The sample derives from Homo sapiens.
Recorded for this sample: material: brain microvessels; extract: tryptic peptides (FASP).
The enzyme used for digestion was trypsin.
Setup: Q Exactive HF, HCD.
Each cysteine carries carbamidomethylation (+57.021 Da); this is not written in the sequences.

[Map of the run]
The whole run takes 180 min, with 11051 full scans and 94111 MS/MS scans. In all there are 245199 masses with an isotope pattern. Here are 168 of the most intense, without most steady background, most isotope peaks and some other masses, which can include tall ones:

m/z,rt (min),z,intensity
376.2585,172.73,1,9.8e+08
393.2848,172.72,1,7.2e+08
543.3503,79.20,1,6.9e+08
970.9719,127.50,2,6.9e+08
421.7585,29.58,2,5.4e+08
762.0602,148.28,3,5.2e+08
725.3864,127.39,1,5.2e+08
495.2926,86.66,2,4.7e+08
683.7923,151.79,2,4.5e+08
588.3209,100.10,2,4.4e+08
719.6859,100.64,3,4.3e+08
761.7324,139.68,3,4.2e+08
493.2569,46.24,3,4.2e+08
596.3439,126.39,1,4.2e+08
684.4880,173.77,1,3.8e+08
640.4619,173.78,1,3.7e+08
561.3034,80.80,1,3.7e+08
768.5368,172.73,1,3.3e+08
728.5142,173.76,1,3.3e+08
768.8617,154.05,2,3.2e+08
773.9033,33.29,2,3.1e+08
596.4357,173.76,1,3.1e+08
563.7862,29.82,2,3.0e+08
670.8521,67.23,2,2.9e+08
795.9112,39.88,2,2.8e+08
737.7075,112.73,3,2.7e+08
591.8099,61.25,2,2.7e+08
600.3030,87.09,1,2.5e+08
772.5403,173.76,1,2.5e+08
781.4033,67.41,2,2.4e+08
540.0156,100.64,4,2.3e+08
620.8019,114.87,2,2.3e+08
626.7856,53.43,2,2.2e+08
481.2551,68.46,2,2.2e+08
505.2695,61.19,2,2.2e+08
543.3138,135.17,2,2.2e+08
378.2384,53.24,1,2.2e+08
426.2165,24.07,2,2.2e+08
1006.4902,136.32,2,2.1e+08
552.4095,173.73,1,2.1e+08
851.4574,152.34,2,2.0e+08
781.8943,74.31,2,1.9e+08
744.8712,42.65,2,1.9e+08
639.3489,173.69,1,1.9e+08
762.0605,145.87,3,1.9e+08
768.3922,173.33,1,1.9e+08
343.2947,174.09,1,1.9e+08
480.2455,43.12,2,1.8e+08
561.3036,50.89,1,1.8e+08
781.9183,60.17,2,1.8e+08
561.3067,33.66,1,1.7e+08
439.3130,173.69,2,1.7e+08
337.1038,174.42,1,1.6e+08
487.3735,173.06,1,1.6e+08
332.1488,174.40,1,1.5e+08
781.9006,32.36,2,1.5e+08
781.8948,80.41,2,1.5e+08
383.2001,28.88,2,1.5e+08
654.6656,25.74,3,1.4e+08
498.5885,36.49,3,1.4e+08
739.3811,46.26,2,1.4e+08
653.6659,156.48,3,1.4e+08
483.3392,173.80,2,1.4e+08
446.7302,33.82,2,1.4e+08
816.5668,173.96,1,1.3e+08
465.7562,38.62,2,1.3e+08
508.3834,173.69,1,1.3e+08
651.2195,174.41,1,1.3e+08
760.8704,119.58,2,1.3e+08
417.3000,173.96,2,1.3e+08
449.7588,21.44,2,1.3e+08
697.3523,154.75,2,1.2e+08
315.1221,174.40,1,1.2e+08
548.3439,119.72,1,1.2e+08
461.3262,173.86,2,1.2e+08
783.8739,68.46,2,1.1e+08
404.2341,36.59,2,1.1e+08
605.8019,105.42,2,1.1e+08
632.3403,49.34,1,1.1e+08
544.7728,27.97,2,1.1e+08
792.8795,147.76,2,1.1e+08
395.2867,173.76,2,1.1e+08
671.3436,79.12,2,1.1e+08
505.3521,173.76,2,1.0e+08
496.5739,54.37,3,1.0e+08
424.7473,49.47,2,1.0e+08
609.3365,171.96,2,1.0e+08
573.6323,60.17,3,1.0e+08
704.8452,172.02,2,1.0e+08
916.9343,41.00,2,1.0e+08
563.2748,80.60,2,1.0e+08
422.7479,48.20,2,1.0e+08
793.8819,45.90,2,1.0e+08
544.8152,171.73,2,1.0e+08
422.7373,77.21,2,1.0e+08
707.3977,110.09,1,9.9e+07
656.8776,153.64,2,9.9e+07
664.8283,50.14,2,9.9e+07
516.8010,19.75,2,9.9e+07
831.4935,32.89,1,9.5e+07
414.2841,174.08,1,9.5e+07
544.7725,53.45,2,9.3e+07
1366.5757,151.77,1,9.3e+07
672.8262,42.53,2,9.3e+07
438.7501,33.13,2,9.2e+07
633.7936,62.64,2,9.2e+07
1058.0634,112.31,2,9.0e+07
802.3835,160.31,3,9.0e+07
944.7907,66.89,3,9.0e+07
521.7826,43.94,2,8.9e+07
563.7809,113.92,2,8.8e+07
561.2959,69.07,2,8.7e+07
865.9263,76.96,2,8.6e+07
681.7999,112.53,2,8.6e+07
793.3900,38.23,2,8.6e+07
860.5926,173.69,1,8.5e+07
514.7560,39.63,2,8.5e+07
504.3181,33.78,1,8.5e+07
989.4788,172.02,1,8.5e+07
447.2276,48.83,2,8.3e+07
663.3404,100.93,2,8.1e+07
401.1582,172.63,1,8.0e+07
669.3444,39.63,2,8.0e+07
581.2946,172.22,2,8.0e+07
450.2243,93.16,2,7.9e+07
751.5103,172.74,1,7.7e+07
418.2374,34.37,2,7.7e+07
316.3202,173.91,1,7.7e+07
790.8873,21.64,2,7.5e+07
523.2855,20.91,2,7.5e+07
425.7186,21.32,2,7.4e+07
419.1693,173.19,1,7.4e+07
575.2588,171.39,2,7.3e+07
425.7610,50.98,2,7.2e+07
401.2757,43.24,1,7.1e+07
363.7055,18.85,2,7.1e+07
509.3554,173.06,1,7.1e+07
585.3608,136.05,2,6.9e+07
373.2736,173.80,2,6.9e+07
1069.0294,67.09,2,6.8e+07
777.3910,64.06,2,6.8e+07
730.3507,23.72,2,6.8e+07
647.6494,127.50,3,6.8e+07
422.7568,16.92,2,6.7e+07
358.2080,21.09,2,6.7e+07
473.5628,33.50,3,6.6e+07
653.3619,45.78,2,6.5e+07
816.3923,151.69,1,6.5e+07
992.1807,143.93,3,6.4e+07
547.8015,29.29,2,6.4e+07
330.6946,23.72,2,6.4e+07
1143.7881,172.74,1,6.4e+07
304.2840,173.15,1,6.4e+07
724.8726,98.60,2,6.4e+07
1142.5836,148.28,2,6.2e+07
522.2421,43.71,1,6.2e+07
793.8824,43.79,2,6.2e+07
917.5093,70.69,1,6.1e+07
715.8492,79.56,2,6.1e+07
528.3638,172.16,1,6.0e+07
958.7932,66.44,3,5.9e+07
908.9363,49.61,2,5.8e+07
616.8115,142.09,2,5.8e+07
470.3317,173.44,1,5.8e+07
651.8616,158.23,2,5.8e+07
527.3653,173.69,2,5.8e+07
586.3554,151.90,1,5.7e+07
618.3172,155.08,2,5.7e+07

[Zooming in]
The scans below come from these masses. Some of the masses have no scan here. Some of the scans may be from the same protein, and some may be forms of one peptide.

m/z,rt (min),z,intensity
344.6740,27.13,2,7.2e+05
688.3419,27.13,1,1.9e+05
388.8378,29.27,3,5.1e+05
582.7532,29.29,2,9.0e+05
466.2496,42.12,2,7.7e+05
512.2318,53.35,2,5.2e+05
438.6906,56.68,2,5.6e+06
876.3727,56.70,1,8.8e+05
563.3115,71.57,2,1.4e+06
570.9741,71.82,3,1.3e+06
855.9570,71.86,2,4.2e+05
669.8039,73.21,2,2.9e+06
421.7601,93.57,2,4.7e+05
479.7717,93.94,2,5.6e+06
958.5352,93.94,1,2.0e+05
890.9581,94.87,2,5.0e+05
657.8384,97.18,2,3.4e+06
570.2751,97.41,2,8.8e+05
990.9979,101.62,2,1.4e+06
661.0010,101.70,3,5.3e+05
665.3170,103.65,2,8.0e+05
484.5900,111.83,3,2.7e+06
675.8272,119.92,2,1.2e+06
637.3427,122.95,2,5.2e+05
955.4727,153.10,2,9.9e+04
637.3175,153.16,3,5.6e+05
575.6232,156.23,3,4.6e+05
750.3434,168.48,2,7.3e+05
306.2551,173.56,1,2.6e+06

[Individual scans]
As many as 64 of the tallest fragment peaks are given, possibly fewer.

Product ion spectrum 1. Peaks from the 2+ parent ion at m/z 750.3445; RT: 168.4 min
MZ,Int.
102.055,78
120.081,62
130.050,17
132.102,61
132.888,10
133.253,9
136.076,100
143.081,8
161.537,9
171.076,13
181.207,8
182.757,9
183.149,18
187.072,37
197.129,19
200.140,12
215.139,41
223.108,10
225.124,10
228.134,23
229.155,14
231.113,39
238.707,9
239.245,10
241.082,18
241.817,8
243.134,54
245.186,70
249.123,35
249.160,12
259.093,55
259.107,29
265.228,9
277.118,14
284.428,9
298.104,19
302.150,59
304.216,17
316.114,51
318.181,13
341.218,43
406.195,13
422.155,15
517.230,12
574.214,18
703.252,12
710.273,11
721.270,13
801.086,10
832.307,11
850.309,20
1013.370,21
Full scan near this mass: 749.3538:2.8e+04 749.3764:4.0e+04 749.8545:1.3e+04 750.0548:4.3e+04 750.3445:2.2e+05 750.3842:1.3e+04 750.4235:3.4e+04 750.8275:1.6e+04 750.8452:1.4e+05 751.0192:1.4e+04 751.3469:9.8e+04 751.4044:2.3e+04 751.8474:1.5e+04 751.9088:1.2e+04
Assignments:
m/z 132.102: y1 +L
m/z 245.186: y2 +I
m/z 277.118: b2 +EF
m/z 721.270: b6
m/z 850.309: b7 +E
m/z 1013.370: b8 +Y
m/z 259.107: b2-H2O
m/z 574.214: b5-H2O
m/z 703.252: b6-H2O
m/z 832.307: b7-H2O
m/z 102.055: a1
m/z 249.123: a2
m/z 187.072: internal EG
m/z 215.139: internal LE-CO
m/z 225.124: internal LE-H2O
m/z 241.082: internal EE-H2O
m/z 243.134: internal LE
m/z 259.093: internal EE
m/z 298.104: internal EGE-H2O
m/z 316.114: internal EGE
m/z 406.195: internal EYL
m/z 422.155: internal EEY
m/z 120.081: imm(F)
m/z 136.076: imm(Y)
Rank 1: EFEGEEEYLEIL
Match confidence: near certain
From: Limbic system-associated membrane protein (LSAMP, Q13449)

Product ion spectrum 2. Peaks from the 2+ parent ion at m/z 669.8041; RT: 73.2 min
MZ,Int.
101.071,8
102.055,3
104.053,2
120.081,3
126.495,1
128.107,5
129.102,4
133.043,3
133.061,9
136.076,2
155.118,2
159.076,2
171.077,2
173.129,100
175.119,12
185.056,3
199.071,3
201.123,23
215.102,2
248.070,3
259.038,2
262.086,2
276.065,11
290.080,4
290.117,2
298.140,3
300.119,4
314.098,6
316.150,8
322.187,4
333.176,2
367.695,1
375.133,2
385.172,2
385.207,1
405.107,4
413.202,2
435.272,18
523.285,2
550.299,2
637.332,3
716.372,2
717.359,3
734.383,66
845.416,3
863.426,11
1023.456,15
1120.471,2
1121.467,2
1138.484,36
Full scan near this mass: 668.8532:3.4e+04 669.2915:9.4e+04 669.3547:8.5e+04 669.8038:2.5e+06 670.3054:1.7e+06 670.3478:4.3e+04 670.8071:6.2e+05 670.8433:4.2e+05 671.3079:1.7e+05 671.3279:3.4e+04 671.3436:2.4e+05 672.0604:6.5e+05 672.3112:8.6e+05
Assignments:
m/z 175.119: y1 +R
m/z 322.187: y2 +F
m/z 435.272: y3 +L
m/z 550.299: y4 +D
m/z 637.332: y5 +S
m/z 734.383: y6 +P
m/z 367.695: y6(2+)
m/z 863.426: y7 +E
m/z 1023.456: y8 +C
m/z 1138.484: y9 +D
m/z 201.123: b2 +TV
m/z 316.150: b3 +D
m/z 716.372: y6-H2O
m/z 717.359: y6-NH3
m/z 845.416: y7-H2O
m/z 1120.471: y9-H2O
m/z 1121.467: y9-NH3
m/z 298.140: b3-H2O
m/z 173.129: a2
m/z 215.102: internal VD
m/z 248.070: internal DC-CO
m/z 262.086: internal CE-CO
m/z 276.065: internal DC
m/z 290.080: internal CE
m/z 300.119: internal PSD
m/z 375.133: internal VDC
m/z 405.107: internal DCE
m/z 413.202: internal PSDL
m/z 102.055: imm(E)
m/z 120.081: imm(F)
m/z 133.043: imm(C(cam))
Rank 1: TVDCEPSDLFR
Match confidence: near certain
From: Phosphatidate cytidylyltransferase 2 (CDS2, O95674)

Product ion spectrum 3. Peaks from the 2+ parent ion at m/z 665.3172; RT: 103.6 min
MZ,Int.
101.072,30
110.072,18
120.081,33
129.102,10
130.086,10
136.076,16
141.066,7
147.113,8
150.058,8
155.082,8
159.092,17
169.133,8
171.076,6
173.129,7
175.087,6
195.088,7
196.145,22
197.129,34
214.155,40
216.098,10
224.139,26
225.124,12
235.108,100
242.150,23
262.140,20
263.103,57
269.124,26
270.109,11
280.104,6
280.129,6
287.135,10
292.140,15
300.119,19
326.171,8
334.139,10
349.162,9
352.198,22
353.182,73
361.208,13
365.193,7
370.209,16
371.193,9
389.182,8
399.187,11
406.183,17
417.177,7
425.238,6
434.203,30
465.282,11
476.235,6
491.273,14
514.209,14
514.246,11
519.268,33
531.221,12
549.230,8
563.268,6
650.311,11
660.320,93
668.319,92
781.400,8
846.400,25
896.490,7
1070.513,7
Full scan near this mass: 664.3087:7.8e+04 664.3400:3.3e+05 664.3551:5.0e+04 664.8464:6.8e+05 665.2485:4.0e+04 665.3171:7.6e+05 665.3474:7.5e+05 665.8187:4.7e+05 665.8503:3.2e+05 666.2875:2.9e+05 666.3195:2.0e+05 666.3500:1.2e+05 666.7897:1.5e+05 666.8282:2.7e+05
Assignments:
m/z 150.058: y1 +M
m/z 514.246: y5
m/z 668.319: y7 +PG
m/z 781.400: y8 +I
m/z 263.103: b2 +DF
m/z 334.139: b3 +A
m/z 549.230: b5 +NT
m/z 531.221: b5-H2O
m/z 235.108: a2
m/z 269.124: internal ANT-H2O
m/z 287.135: internal ANT
m/z 292.140: internal PGH
m/z 349.162: internal PGHG
m/z 365.193: internal HGGI
m/z 406.183: internal PGHGG
m/z 434.203: internal FANT
m/z 519.268: internal PGHGGI
m/z 110.072: imm(H)
m/z 120.081: imm(F)
Rank 1: DFANTIPGHGGIM
Match confidence: near certain
From: Phosphatidate cytidylyltransferase 2 (CDS2, O95674) (or a close relative)

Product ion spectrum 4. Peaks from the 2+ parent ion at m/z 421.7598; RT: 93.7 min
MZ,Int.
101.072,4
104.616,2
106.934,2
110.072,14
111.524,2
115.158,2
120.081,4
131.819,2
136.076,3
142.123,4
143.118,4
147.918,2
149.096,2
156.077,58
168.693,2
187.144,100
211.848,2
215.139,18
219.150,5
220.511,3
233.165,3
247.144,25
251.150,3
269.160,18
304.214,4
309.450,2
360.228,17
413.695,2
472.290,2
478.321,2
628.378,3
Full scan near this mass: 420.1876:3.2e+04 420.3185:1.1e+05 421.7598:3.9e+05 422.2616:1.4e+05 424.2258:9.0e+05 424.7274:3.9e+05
Assignments:
m/z 156.077: y1 +H
m/z 269.160: y2 +I
m/z 628.378: y5 +VFI
m/z 215.139: b2 +TI
m/z 251.150: y2-H2O
m/z 187.144: a2
m/z 219.150: internal VF-CO
m/z 247.144: internal VF
m/z 360.228: internal IVF
m/z 110.072: imm(H)
m/z 120.081: imm(F)
Rank 1: TIVFIIH
Match confidence: likely
From: Alpha-1-syntrophin (SNTA1, Q13424), if the peptide is right

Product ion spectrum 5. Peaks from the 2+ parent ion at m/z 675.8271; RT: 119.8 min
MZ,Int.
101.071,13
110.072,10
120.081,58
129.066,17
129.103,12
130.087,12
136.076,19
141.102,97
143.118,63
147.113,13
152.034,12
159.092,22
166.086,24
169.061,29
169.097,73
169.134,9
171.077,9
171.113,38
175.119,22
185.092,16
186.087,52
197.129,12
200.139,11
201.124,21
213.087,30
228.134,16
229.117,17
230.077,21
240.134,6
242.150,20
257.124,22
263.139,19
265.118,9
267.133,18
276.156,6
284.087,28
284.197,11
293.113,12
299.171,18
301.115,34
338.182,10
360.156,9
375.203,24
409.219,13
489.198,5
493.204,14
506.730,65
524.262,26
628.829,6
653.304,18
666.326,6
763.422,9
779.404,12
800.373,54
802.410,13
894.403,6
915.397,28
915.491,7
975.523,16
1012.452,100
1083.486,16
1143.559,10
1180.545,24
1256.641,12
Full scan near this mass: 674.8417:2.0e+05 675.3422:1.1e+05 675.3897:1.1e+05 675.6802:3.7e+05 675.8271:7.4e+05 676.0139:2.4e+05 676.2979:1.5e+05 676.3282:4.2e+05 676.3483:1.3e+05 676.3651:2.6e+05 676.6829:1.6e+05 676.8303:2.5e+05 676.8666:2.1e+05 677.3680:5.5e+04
Assignments:
m/z 175.119: y1 +R
m/z 338.182: y2 +Y
m/z 524.262: y3 +W
m/z 653.304: y4 +E
m/z 800.373: y5 +F
m/z 915.397: y6 +D
m/z 1012.452: y7 +P
m/z 506.730: y7(2+)
m/z 1083.486: y8 +A
m/z 1180.545: y9 +P
m/z 171.113: b2 +AV
m/z 143.118: a2
m/z 360.156: internal PDF
m/z 489.198: internal PDFE
m/z 120.081: imm(F)
m/z 136.076: imm(Y)
m/z 159.092: imm(W)
Rank 1: AVPAPDFEWYR
Match confidence: near certain
From: Limbic system-associated membrane protein (LSAMP, Q13449)

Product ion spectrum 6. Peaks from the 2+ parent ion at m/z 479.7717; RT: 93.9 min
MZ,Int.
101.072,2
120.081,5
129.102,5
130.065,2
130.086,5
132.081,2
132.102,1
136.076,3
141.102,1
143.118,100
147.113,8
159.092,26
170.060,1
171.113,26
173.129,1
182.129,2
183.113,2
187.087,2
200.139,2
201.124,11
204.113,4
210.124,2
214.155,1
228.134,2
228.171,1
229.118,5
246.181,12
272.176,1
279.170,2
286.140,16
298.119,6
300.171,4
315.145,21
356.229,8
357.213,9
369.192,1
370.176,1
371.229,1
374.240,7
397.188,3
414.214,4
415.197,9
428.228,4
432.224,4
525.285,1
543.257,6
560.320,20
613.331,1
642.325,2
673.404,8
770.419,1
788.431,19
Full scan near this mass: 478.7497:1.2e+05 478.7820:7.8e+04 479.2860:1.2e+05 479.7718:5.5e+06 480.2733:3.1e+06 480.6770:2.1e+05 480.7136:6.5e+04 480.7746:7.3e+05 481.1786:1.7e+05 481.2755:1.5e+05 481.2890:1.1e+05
Assignments:
m/z 147.113: y1 +K
m/z 246.181: y2 +V
m/z 374.240: y3 +Q
m/z 560.320: y4 +W
m/z 673.404: y5 +L
m/z 788.431: y6 +D
m/z 171.113: b2 +GL
m/z 286.140: b3 +D
m/z 129.102: y1-H2O
m/z 130.086: y1-NH3
m/z 228.171: y2-H2O
m/z 356.229: y3-H2O
m/z 357.213: y3-NH3
m/z 770.419: y6-H2O
m/z 143.118: a2
m/z 200.139: internal QV-CO
m/z 201.124: internal LD-CO
m/z 228.134: internal QV
m/z 229.118: internal LD
m/z 272.176: internal LW-CO
m/z 300.171: internal LW
m/z 315.145: internal WQ
m/z 414.214: internal WQV
m/z 415.197: internal DLW
m/z 428.228: internal LWQ
m/z 543.257: internal DLWQ
m/z 101.072: imm(Q)
m/z 159.092: imm(W)
Rank 1: GLDLWQVK
Match confidence: near certain
From: Calreticulin (CALR, P27797)

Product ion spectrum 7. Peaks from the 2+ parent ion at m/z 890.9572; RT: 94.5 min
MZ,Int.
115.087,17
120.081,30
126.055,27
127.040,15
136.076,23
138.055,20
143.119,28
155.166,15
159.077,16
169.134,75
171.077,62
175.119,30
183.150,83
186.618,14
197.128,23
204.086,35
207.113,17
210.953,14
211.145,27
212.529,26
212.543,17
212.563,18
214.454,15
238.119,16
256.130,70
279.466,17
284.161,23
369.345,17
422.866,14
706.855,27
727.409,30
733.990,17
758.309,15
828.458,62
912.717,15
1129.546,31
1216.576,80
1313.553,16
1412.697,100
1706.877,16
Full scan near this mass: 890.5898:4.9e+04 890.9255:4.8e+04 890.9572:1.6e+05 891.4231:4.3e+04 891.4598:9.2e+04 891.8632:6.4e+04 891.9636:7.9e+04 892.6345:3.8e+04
Assignments:
m/z 175.119: y1 +R
m/z 727.409: y6
m/z 828.458: y7 +T
m/z 1129.546: y10 +ADD
m/z 1216.576: y11 +S
m/z 1412.697: y13 +PV
m/z 706.855: y13(2+)
m/z 159.077: b2 +SA
m/z 256.130: b3 +P
m/z 238.119: b3-H2O
m/z 284.161: internal PVS
Rank 1: SAPLPVSADDTPEVLNR
Match confidence: near certain
From: Phosphatidate cytidylyltransferase 2 (CDS2, O95674)

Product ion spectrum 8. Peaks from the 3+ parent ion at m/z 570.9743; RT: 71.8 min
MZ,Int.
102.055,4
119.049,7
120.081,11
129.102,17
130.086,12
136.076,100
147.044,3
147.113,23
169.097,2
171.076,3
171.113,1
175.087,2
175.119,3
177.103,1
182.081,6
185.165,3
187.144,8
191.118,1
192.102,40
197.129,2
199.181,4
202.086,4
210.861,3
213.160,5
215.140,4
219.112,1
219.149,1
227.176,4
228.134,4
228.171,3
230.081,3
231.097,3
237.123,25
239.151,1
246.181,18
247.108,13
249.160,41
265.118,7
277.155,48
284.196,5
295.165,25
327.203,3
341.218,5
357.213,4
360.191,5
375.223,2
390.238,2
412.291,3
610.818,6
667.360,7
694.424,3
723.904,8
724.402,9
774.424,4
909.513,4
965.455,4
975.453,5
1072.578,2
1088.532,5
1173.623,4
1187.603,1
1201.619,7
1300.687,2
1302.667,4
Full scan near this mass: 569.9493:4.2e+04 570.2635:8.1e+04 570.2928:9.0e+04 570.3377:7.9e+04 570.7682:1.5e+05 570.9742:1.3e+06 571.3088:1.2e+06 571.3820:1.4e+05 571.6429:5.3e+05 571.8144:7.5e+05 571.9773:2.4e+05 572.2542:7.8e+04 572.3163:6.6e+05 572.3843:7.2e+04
Assignments:
m/z 147.113: y1 +K
m/z 246.181: y2 +V
m/z 375.223: y3 +E
m/z 965.455: y8
m/z 610.818: y10(2+) +VR
m/z 667.360: y11(2+) +I
m/z 723.904: y12(2+) +L
m/z 774.424: y13(2+) +T
m/z 265.118: b2 +YT
m/z 1072.578: b9
m/z 1173.623: b10 +T
m/z 129.102: y1-H2O
m/z 130.086: y1-NH3
m/z 228.171: y2-H2O
m/z 357.213: y3-H2O
m/z 247.108: b2-H2O
m/z 360.191: b3-H2O
m/z 237.123: a2
m/z 185.165: internal IV-CO
m/z 187.144: internal TL-CO
m/z 197.129: internal TL-H2O
m/z 199.181: internal LI-CO
m/z 213.160: internal IV
m/z 215.140: internal TL
m/z 227.176: internal LI
m/z 102.055: imm(E)
m/z 136.076: imm(Y)
m/z 724.402: y12(2+) 13C
Rank 1: YTLIVRPDNTYEVK
Match confidence: near certain
From: Calreticulin (CALR, P27797)

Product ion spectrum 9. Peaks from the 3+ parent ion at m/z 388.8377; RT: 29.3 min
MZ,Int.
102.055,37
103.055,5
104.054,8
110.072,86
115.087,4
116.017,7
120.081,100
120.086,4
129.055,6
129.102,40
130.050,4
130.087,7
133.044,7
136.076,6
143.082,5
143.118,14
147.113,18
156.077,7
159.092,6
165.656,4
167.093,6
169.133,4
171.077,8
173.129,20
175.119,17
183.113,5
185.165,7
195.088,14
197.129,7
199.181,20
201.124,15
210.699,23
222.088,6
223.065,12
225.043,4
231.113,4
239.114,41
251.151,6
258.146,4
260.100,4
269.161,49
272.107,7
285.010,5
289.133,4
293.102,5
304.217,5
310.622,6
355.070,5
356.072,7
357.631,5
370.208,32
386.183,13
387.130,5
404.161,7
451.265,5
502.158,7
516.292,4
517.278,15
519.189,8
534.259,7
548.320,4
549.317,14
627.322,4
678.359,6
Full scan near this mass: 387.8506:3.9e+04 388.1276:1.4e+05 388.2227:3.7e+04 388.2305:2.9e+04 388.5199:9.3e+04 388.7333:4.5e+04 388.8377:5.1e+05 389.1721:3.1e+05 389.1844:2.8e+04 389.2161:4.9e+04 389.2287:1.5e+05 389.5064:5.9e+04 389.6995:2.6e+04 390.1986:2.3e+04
Assignments:
m/z 269.161: y2 +HL
m/z 370.208: y3 +T
m/z 517.278: y4 +F
m/z 289.133: b2 +CK
m/z 404.161: b3 +D
m/z 519.189: b4 +D
m/z 260.100: b4(2+)
m/z 251.151: y2-H2O
m/z 272.107: b2-NH3
m/z 387.130: b3-NH3
m/z 502.158: b4-NH3
m/z 133.044: a1
m/z 386.183: internal FTH
m/z 102.055: imm(E)
m/z 110.072: imm(H)
m/z 120.081: imm(F)
Rank 1: CKDDEFTHL
Match confidence: near certain
From: Calreticulin (CALR, P27797)

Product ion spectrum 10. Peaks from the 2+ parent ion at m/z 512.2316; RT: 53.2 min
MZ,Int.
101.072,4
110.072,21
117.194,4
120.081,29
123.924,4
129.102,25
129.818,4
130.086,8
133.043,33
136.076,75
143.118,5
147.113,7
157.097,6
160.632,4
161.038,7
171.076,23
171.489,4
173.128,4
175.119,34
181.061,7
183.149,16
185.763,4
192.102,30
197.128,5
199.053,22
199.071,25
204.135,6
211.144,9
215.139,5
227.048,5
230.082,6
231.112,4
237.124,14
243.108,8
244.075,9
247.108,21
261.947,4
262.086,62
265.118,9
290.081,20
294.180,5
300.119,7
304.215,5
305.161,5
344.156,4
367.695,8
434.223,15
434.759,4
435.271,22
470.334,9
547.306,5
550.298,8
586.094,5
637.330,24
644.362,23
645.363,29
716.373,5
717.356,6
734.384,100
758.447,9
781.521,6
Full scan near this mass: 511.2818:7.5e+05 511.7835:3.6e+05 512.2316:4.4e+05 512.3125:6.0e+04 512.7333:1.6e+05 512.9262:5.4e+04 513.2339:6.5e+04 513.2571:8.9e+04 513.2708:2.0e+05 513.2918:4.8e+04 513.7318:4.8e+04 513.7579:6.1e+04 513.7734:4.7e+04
Against scan 2, the neutral mass is about 315.14 Da lighter. Recurring here: scan 2's y1, y3, y4, y5, y6 and y6(2+).
Assignments:
m/z 175.119: y1 +R
m/z 435.271: y3 +LF
m/z 550.298: y4 +D
m/z 637.330: y5 +S
m/z 734.384: y6 +P
m/z 367.695: y6(2+)
m/z 290.081: b2 +CE
m/z 305.161: y2-NH3
m/z 716.373: y6-H2O
m/z 717.356: y6-NH3
m/z 133.043: a1
m/z 262.086: a2
m/z 300.119: internal PSD
m/z 120.081: imm(F)
Rank 1: CEPSDLFR
Match confidence: near certain
From: Phosphatidate cytidylyltransferase 2 (CDS2, O95674)

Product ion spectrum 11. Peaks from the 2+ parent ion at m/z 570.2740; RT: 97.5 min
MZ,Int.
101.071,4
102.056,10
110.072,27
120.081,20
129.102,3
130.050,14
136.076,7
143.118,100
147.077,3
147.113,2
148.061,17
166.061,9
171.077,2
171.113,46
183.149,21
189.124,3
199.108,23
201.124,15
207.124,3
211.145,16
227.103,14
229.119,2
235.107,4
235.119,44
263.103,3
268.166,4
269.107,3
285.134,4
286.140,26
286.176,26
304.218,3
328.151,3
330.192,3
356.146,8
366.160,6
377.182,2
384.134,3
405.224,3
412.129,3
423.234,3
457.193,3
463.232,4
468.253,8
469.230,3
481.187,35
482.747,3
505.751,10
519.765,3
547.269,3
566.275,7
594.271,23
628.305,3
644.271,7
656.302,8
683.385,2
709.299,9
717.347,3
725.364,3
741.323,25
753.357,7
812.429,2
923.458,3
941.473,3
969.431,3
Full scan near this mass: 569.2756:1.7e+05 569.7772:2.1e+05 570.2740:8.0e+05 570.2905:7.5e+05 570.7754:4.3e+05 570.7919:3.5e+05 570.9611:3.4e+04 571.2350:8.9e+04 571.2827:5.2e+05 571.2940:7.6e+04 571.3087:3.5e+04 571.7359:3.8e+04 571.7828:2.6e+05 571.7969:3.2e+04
Assignments:
m/z 148.061: y1 +E
m/z 644.271: y5
m/z 741.323: y6 +P
m/z 969.431: y8 +DI
m/z 171.113: b2 +AV
m/z 286.140: b3 +D
m/z 130.050: y1-H2O
m/z 143.118: a2
m/z 366.160: internal PHM
m/z 384.134: internal HMD
m/z 463.232: internal DIPH
m/z 481.187: internal PHMD
m/z 594.271: internal PHMDI
m/z 102.056: imm(E)
m/z 110.072: imm(H)
Rank 1: AVDIPHMDIE
Match confidence: near certain
From: Large ribosomal subunit protein uL1 (RPL10A, P62906)

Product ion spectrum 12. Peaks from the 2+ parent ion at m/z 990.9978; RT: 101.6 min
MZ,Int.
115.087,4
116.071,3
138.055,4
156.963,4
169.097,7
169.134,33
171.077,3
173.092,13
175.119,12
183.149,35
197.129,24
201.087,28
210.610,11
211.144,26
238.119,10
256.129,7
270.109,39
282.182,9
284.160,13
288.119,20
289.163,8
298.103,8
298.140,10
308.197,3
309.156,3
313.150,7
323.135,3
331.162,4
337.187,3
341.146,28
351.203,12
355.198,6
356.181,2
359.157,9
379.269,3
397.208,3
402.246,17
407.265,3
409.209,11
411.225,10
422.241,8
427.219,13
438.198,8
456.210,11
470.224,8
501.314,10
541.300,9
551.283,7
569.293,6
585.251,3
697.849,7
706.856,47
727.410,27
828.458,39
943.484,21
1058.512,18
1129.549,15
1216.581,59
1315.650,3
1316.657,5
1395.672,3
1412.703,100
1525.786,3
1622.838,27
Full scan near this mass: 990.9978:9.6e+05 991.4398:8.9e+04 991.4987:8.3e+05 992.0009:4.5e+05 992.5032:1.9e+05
Compared with scan 7, the neutral mass is about 200.08 Da heavier. Shared peaks include scan 7's y1, y6, y7, y10, y11, y13 and y13(2+). Shifted by that mass: that scan's b2 to 359.157 (b4 here), b3 to 456.210 (b5 here).
Assignments:
m/z 175.119: y1 +R
m/z 289.163: y2 +N
m/z 402.246: y3 +L
m/z 501.314: y4 +V
m/z 727.410: y6 +PE
m/z 828.458: y7 +T
m/z 943.484: y8 +D
m/z 1058.512: y9 +D
m/z 1129.549: y10 +A
m/z 1216.581: y11 +S
m/z 1315.650: y12 +V
m/z 1412.703: y13 +P
m/z 706.856: y13(2+)
m/z 1525.786: y14 +L
m/z 1622.838: y15 +P
m/z 201.087: b2 +AE
m/z 288.119: b3 +S
m/z 359.157: b4 +A
m/z 456.210: b5 +P
m/z 569.293: b6 +L
m/z 1395.672: y13-NH3
m/z 697.849: y13-H2O(2+)
m/z 270.109: b3-H2O
m/z 341.146: b4-H2O
m/z 438.198: b5-H2O
m/z 551.283: b6-H2O
m/z 173.092: a2
m/z 331.162: a4
m/z 541.300: a6
m/z 169.097: internal AP
m/z 169.134: internal PV-CO
m/z 183.149: internal PL-CO
m/z 197.129: internal PV
m/z 211.144: internal PL
m/z 238.119: internal SAP-H2O
m/z 256.129: internal SAP
m/z 282.182: internal APL
m/z 284.160: internal PVS
m/z 308.197: internal PLP
m/z 355.198: internal PVSA
m/z 407.265: internal PLPV
m/z 427.219: internal TPEV
m/z 470.224: internal PVSAD
m/z 585.251: internal PVSADD
Rank 1: AESAPLPVSADDTPEVLNR
Match confidence: near certain
From: Phosphatidate cytidylyltransferase 2 (CDS2, O95674)

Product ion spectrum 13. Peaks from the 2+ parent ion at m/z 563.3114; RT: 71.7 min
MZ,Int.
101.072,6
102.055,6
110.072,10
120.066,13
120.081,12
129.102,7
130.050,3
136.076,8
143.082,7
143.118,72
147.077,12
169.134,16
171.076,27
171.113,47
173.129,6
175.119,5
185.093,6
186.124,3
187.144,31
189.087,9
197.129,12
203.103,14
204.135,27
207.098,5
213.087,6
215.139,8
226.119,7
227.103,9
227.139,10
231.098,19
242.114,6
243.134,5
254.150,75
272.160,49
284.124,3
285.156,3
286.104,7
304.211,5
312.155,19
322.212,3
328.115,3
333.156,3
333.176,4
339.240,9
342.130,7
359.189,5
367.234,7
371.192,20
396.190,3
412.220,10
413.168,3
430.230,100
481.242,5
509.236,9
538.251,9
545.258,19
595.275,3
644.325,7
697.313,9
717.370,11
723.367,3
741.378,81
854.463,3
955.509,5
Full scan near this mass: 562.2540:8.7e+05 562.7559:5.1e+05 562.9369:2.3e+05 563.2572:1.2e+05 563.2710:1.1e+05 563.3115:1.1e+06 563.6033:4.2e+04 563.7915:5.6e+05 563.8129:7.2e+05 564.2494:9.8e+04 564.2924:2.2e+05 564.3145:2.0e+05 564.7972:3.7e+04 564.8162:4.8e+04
Assignments:
m/z 204.135: y2 +GK
m/z 333.176: y3 +E
m/z 430.230: y4 +P
m/z 545.258: y5 +D
m/z 644.325: y6 +V
m/z 741.378: y7 +P
m/z 371.192: y7(2+)
m/z 854.463: y8 +L
m/z 955.509: y9 +T
m/z 171.113: b2 +GI
m/z 272.160: b3 +T
m/z 129.102: y1-H2O
m/z 186.124: y2-H2O
m/z 412.220: y4-H2O
m/z 723.367: y7-H2O
m/z 254.150: b3-H2O
m/z 367.234: b4-H2O
m/z 143.118: a2
m/z 169.134: internal PV-CO
m/z 185.093: internal DP-CO
m/z 187.144: internal IT-CO
m/z 197.129: internal PV
m/z 213.087: internal DP
m/z 215.139: internal IT
m/z 227.103: internal PE
m/z 284.124: internal PEG
m/z 312.155: internal PVD
m/z 342.130: internal DPE
m/z 538.251: internal PVDPE
m/z 595.275: internal PVDPEG
m/z 102.055: imm(E)
Rank 1: GITLPVDPEGK
Match confidence: near certain
From: Heterogeneous nuclear ribonucleoprotein F (HNRNPF, P52597)

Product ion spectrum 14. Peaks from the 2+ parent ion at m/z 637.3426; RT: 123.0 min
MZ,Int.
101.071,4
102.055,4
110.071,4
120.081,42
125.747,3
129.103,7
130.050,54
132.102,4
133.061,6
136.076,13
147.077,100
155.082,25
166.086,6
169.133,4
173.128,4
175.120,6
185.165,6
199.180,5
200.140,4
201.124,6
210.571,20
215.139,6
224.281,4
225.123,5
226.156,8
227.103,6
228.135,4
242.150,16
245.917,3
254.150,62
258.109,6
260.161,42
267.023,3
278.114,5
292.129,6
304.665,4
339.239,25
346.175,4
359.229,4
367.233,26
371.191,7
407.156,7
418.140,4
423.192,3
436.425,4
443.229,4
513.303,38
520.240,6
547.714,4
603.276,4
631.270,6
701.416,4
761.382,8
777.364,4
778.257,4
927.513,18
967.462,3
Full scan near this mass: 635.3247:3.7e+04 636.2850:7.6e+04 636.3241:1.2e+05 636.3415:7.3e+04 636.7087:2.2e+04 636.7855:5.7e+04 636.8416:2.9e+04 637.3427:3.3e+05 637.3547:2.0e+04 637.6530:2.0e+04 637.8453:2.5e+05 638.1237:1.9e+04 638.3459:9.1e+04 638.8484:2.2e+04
Assignments:
m/z 147.077: y1 +Q
m/z 260.161: y2 +I
m/z 359.229: y3 +V
m/z 513.303: y5 +PG
m/z 242.150: b2 +LQ
m/z 371.191: b3 +E
m/z 761.382: b6 +YNI
m/z 130.050: y1-NH3
m/z 225.123: b2-NH3
m/z 631.270: b5-NH3
m/z 155.082: internal PG
m/z 200.140: internal NI-CO
m/z 228.135: internal NI
m/z 254.150: internal PGV
m/z 258.109: internal QE
m/z 278.114: internal YN
m/z 367.233: internal IPGV
m/z 407.156: internal EYN
m/z 520.240: internal EYNI
m/z 101.071: imm(Q)
m/z 102.055: imm(E)
m/z 136.076: imm(Y)
Rank 1: LQEYNIPGVIQ
Match confidence: near certain
From: Phosphatidate cytidylyltransferase 2 (CDS2, O95674)

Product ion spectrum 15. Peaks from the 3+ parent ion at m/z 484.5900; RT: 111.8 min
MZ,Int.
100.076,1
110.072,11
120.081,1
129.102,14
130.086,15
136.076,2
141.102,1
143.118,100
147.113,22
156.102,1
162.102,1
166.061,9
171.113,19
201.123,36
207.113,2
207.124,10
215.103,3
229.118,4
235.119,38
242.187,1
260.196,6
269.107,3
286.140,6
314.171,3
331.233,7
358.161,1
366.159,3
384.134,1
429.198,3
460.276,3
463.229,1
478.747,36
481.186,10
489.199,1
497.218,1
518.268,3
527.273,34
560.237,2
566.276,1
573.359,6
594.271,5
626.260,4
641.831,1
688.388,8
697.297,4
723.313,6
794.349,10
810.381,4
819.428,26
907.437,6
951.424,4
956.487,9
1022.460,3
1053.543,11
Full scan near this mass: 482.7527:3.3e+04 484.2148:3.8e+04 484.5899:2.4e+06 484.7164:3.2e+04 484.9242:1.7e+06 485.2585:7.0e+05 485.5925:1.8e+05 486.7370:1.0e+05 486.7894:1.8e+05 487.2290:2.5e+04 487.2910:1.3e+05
Compared with scan 11, the neutral mass is about 312.21 Da heavier. Recurring here: that scan's b2 and b3. Moved by the same mass: that scan's y1 to 460.276 (y4 here), y5 to 956.487 (y8 here), y6 to 1053.543 (y9 here).
Assignments:
m/z 147.113: y1 +K
m/z 260.196: y2 +L
m/z 331.233: y3 +A
m/z 460.276: y4 +E
m/z 573.359: y5 +I
m/z 688.388: y6 +D
m/z 819.428: y7 +M
m/z 956.487: y8 +H
m/z 478.747: y8(2+)
m/z 1053.543: y9 +P
m/z 527.273: y9(2+)
m/z 171.113: b2 +AV
m/z 286.140: b3 +D
m/z 129.102: y1-H2O
m/z 130.086: y1-NH3
m/z 242.187: y2-H2O
m/z 518.268: y9-H2O(2+)
m/z 143.118: a2
m/z 201.123: internal DI-CO
m/z 207.124: internal PH-CO
m/z 215.103: internal VD
m/z 229.118: internal DI
m/z 235.119: internal PH
m/z 269.107: internal HM
m/z 314.171: internal IEA
m/z 358.161: internal DIE
m/z 366.159: internal PHM
m/z 384.134: internal HMD
m/z 429.198: internal DIEA
m/z 463.229: internal DIPH
m/z 481.186: internal PHMD
m/z 489.199: internal MDIE
m/z 497.218: internal HMDI
m/z 594.271: internal PHMDI
m/z 723.313: internal PHMDIE
m/z 110.072: imm(H)
Rank 1: AVDIPHMDIEALK
Match confidence: near certain
From: Large ribosomal subunit protein uL1 (RPL10A, P62906)

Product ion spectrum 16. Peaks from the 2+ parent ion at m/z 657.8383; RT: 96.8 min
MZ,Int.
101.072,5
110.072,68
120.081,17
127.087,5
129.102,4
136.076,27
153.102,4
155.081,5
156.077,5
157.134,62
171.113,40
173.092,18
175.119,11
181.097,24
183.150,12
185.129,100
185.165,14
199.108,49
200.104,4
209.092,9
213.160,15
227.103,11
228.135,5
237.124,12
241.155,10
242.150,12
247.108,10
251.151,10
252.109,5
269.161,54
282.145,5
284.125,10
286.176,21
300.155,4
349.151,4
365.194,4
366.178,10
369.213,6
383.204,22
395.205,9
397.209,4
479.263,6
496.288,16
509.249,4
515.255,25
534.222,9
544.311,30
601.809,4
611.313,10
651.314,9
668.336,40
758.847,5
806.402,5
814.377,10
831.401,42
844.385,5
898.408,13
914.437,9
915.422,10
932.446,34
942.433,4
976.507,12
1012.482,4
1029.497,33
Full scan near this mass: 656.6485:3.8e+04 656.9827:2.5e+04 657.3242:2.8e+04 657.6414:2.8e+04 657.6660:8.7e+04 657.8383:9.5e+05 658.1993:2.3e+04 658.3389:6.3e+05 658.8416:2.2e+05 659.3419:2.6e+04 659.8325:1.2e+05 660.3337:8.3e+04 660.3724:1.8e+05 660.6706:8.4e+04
Assignments:
m/z 269.161: y2 +HL
m/z 383.204: y3 +N
m/z 496.288: y4 +L
m/z 611.313: y5 +D
m/z 668.336: y6 +G
m/z 831.401: y7 +Y
m/z 932.446: y8 +T
m/z 1029.497: y9 +P
m/z 515.255: y9(2+)
m/z 185.129: b2 +LA
m/z 286.176: b3 +T
m/z 251.151: y2-H2O
m/z 365.194: y3-H2O
m/z 366.178: y3-NH3
m/z 479.263: y4-NH3
m/z 651.314: y6-NH3
m/z 814.377: y7-NH3
m/z 914.437: y8-H2O
m/z 915.422: y8-NH3
m/z 1012.482: y9-NH3
m/z 157.134: a2
m/z 155.081: internal AT-H2O
m/z 171.113: internal TP-CO
m/z 173.092: internal AT
m/z 181.097: internal TP-H2O
m/z 199.108: internal TP
m/z 228.135: internal LN
m/z 252.109: internal NH
m/z 282.145: internal TPT-H2O
m/z 300.155: internal TPT
m/z 534.222: internal PTYGD
m/z 110.072: imm(H)
m/z 136.076: imm(Y)
Rank 1: LATPTYGDLNHL
Match confidence: near certain
From: Tubulin beta-3 chain (TUBB3, Q13509)

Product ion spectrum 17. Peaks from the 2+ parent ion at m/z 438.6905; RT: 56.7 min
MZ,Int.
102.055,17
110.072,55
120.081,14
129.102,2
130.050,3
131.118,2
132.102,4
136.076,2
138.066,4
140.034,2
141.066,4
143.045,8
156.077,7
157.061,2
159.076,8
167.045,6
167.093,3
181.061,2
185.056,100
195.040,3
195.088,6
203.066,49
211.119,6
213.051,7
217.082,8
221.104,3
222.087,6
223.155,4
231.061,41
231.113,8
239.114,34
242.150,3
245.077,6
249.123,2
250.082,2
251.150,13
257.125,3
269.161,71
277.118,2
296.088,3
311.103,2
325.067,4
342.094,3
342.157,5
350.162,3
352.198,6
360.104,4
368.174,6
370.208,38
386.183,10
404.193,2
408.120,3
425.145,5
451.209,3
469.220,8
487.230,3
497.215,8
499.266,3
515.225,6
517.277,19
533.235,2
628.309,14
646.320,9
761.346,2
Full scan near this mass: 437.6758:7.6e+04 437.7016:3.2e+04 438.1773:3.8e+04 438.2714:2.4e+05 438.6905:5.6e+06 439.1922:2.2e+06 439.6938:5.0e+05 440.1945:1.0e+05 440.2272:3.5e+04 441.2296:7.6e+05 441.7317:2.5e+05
Relative to scan 9, this peptide measures about 288.12 Da lighter. The peaks in common include scan 9's y2, y3 and y4. Moved by the same mass: that scan's b4 to 231.061 (b2 here).
Assignments:
m/z 132.102: y1 +L
m/z 269.161: y2 +H
m/z 370.208: y3 +T
m/z 517.277: y4 +F
m/z 646.320: y5 +E
m/z 761.346: y6 +D
m/z 231.061: b2 +DD
m/z 360.104: b3 +E
m/z 251.150: y2-H2O
m/z 352.198: y3-H2O
m/z 499.266: y4-H2O
m/z 628.309: y5-H2O
m/z 213.051: b2-H2O
m/z 342.094: b3-H2O
m/z 203.066: a2
m/z 211.119: internal TH-CO
m/z 217.082: internal DE-CO
m/z 221.104: internal TH-H2O
m/z 231.113: internal FT-H2O
m/z 239.114: internal TH
m/z 245.077: internal DE
m/z 249.123: internal FT
m/z 277.118: internal EF
m/z 368.174: internal FTH-H2O
m/z 386.183: internal FTH
m/z 515.225: internal EFTH
m/z 102.055: imm(E)
m/z 110.072: imm(H)
m/z 120.081: imm(F)
Rank 1: DDEFTHL
Match confidence: near certain
From: Calreticulin (CALR, P27797)

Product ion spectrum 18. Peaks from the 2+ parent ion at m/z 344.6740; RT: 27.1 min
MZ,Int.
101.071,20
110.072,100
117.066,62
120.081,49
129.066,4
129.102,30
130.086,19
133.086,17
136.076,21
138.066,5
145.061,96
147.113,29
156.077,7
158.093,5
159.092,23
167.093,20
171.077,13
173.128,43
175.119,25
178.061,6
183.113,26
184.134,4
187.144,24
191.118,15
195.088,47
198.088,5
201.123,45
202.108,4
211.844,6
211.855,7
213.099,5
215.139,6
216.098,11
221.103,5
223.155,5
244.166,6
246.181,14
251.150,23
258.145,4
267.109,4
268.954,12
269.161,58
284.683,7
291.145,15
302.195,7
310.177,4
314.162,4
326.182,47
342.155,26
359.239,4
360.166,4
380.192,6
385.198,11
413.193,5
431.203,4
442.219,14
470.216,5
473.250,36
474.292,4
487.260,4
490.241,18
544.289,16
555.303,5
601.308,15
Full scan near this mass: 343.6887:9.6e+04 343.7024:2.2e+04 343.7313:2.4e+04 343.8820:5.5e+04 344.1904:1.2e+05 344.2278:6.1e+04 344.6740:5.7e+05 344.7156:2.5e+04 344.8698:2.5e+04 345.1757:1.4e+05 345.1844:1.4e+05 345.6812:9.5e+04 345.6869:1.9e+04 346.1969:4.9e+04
Assignments:
m/z 269.161: y2 +HL
m/z 326.182: y3 +G
m/z 473.250: y4 +F
m/z 544.289: y5 +A
m/z 601.308: y6 +G
m/z 145.061: b2 +SG
m/z 216.098: b3 +A
m/z 251.150: y2-H2O
m/z 198.088: b3-H2O
m/z 117.066: a2
m/z 101.071: internal GA-CO
m/z 129.066: internal GA
m/z 167.093: internal GH-CO
m/z 195.088: internal GH
m/z 342.155: internal FGH
m/z 413.193: internal AFGH
m/z 110.072: imm(H)
m/z 120.081: imm(F)
Rank 1: SGAFGHL
Match confidence: near certain
From: Tubulin beta-3 chain (TUBB3, Q13509)

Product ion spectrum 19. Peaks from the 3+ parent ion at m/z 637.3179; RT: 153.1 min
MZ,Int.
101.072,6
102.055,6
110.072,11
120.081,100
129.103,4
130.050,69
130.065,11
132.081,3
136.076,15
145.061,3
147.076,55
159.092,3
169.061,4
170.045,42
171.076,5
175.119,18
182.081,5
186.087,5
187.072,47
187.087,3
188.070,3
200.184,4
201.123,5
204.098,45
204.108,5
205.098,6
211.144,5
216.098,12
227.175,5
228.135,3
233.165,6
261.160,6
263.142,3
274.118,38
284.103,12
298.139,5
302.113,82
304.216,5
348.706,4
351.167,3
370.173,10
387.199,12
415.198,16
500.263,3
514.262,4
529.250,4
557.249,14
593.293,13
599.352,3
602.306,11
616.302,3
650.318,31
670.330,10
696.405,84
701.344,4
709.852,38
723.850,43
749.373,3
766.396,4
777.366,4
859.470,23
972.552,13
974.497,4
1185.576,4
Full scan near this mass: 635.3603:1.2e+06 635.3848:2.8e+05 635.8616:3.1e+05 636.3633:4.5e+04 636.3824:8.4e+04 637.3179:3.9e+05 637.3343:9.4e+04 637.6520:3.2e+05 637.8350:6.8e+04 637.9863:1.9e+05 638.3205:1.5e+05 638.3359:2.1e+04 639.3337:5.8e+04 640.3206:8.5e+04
Assignments:
m/z 147.076: y1 +Q
m/z 204.098: y2 +G
m/z 351.167: y3 +F
m/z 145.061: b2 +SG
m/z 216.098: b3 +A
m/z 557.249: b6 +FGH
m/z 670.330: b7 +L
m/z 1185.576: b11
m/z 593.293: b11(2+)
m/z 650.318: b12(2+) +N
m/z 723.850: b13(2+) +F
m/z 130.050: y1-NH3
m/z 186.087: y2-H2O
m/z 187.072: y2-NH3
m/z 529.250: a6
m/z 205.098: internal FG
m/z 233.165: internal LF-CO
m/z 261.160: internal LF
m/z 101.072: imm(Q)
m/z 110.072: imm(H)
m/z 120.081: imm(F)
Rank 1: SGAFGHLFRPDNFIFGQ
Match confidence: near certain
From: Tubulin beta-3 chain (TUBB3, Q13509)

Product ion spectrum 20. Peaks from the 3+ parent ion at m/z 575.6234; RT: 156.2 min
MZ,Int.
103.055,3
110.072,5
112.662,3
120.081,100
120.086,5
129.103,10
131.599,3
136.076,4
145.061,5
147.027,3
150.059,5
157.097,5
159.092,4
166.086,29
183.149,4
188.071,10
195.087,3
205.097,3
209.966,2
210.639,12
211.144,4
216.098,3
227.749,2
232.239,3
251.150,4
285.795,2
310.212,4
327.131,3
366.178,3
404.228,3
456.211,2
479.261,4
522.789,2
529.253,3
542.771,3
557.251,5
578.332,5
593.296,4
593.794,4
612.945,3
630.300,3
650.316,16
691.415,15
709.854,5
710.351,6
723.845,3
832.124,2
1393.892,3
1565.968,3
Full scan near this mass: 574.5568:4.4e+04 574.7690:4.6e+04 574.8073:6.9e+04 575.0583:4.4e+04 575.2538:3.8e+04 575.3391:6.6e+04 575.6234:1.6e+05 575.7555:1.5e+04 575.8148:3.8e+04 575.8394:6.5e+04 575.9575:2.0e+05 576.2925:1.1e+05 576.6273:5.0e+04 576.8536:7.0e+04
Compared with scan 19, this peptide measures about 185.08 Da lighter. Shared peaks include scan 19's b2, b3, b6, b11(2+), b12(2+) and b13(2+). Shifted by that mass: scan 19's y3 to 166.086 (y1 here).
Assignments:
m/z 166.086: y1 +F
m/z 145.061: b2 +SG
m/z 216.098: b3 +A
m/z 557.251: b6 +FGH
m/z 593.296: b11(2+)
m/z 650.316: b12(2+) +N
m/z 723.845: b13(2+) +F
m/z 529.253: a6
m/z 195.087: internal GH
m/z 205.097: internal FG
m/z 251.150: internal HL
m/z 327.131: internal PDN
m/z 110.072: imm(H)
m/z 120.081: imm(F)
m/z 593.794: b11(2+) 13C
Rank 1: SGAFGHLFRPDNFIF
Match confidence: near certain
From: Tubulin beta-3 chain (TUBB3, Q13509)

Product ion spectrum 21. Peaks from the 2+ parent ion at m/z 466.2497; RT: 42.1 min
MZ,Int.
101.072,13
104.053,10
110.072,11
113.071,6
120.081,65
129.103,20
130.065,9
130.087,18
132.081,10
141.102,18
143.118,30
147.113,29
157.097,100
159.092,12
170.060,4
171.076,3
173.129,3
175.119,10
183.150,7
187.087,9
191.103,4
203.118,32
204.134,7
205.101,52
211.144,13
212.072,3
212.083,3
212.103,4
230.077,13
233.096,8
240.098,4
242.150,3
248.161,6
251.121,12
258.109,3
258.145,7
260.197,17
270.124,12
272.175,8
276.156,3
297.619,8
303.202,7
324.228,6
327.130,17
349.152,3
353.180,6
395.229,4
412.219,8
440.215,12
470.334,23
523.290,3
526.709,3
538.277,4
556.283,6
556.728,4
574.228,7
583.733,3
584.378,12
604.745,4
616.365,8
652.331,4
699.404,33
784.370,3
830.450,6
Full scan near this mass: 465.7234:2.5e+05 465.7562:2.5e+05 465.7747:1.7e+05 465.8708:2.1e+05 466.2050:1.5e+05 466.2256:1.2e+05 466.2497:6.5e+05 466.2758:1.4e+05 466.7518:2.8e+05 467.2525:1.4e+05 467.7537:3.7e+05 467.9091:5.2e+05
Assignments:
m/z 147.113: y1 +K
m/z 260.197: y2 +L
m/z 470.334: y4 +PL
m/z 584.378: y5 +N
m/z 699.404: y6 +D
m/z 830.450: y7 +M
m/z 233.096: b2 +TM
m/z 129.103: y1-H2O
m/z 130.087: y1-NH3
m/z 205.101: a2
m/z 324.228: internal PLL
m/z 327.130: internal DNP
m/z 440.215: internal DNPL
m/z 104.053: imm(M)
Rank 1: TMDNPLLK
Match confidence: near certain
From: Beta-soluble NSF attachment protein (NAPB, Q9H115)

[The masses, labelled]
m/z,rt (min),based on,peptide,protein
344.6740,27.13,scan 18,SGAFGHL,TUBB3
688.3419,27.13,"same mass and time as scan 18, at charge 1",SGAFGHL,TUBB3
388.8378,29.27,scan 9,CKDDEFTHL,CALR
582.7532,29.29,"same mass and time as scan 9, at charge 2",CKDDEFTHL,CALR
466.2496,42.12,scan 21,TMDNPLLK,NAPB
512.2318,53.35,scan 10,CEPSDLFR,CDS2
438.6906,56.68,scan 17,DDEFTHL,CALR
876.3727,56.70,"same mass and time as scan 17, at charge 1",DDEFTHL,CALR
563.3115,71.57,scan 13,GITLPVDPEGK,HNRNPF
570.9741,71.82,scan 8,YTLIVRPDNTYEVK,CALR
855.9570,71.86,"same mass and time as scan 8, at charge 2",YTLIVRPDNTYEVK,CALR
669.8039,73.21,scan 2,TVDCEPSDLFR,CDS2
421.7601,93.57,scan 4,TIVFIIH (uncertain),"SNTA1, if the peptide is right"
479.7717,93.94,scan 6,GLDLWQVK,CALR
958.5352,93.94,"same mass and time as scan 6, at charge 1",GLDLWQVK,CALR
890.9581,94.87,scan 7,SAPLPVSADDTPEVLNR,CDS2
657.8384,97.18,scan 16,LATPTYGDLNHL,TUBB3
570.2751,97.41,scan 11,AVDIPHMDIE,RPL10A
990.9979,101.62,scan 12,AESAPLPVSADDTPEVLNR,CDS2
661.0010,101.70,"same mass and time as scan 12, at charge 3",AESAPLPVSADDTPEVLNR,CDS2
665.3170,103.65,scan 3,DFANTIPGHGGIM,CDS2 (or a close relative)
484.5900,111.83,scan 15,AVDIPHMDIEALK,RPL10A
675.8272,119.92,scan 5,AVPAPDFEWYR,LSAMP
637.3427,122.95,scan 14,LQEYNIPGVIQ,CDS2
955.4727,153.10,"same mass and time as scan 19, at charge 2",SGAFGHLFRPDNFIFGQ,TUBB3
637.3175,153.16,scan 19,SGAFGHLFRPDNFIFGQ,TUBB3
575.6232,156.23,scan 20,SGAFGHLFRPDNFIF,TUBB3
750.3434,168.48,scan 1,EFEGEEEYLEIL,LSAMP
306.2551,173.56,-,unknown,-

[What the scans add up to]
- Scans 1 and 5: 2 peptides of Limbic system-associated membrane protein (LSAMP, Q13449). These scans cover residues 174-185 and 243-253 of its 338 residues.
- Scans 2, 3, 7, 10, 12 and 14: 6 peptides of Phosphatidate cytidylyltransferase 2 (CDS2, O95674). These scans cover residues 39-57, 301-322 and 368-380 of its 445 residues. 1 of the peptides could also come from a close relative.
- Scans 6, 8, 9 and 17: 4 peptides of Calreticulin (CALR, P27797). These scans cover residues 163-185 and 315-322 of its 417 residues.
- Scans 11 and 15: 2 peptides of Large ribosomal subunit protein uL1 (RPL10A, P62906). These scans cover residues 79-91 of its 217 residues.
- Scans 16, 18, 19 and 20: 4 peptides of Tubulin beta-3 chain (TUBB3, Q13509). These scans cover residues 78-94 and 217-228 of its 450 residues.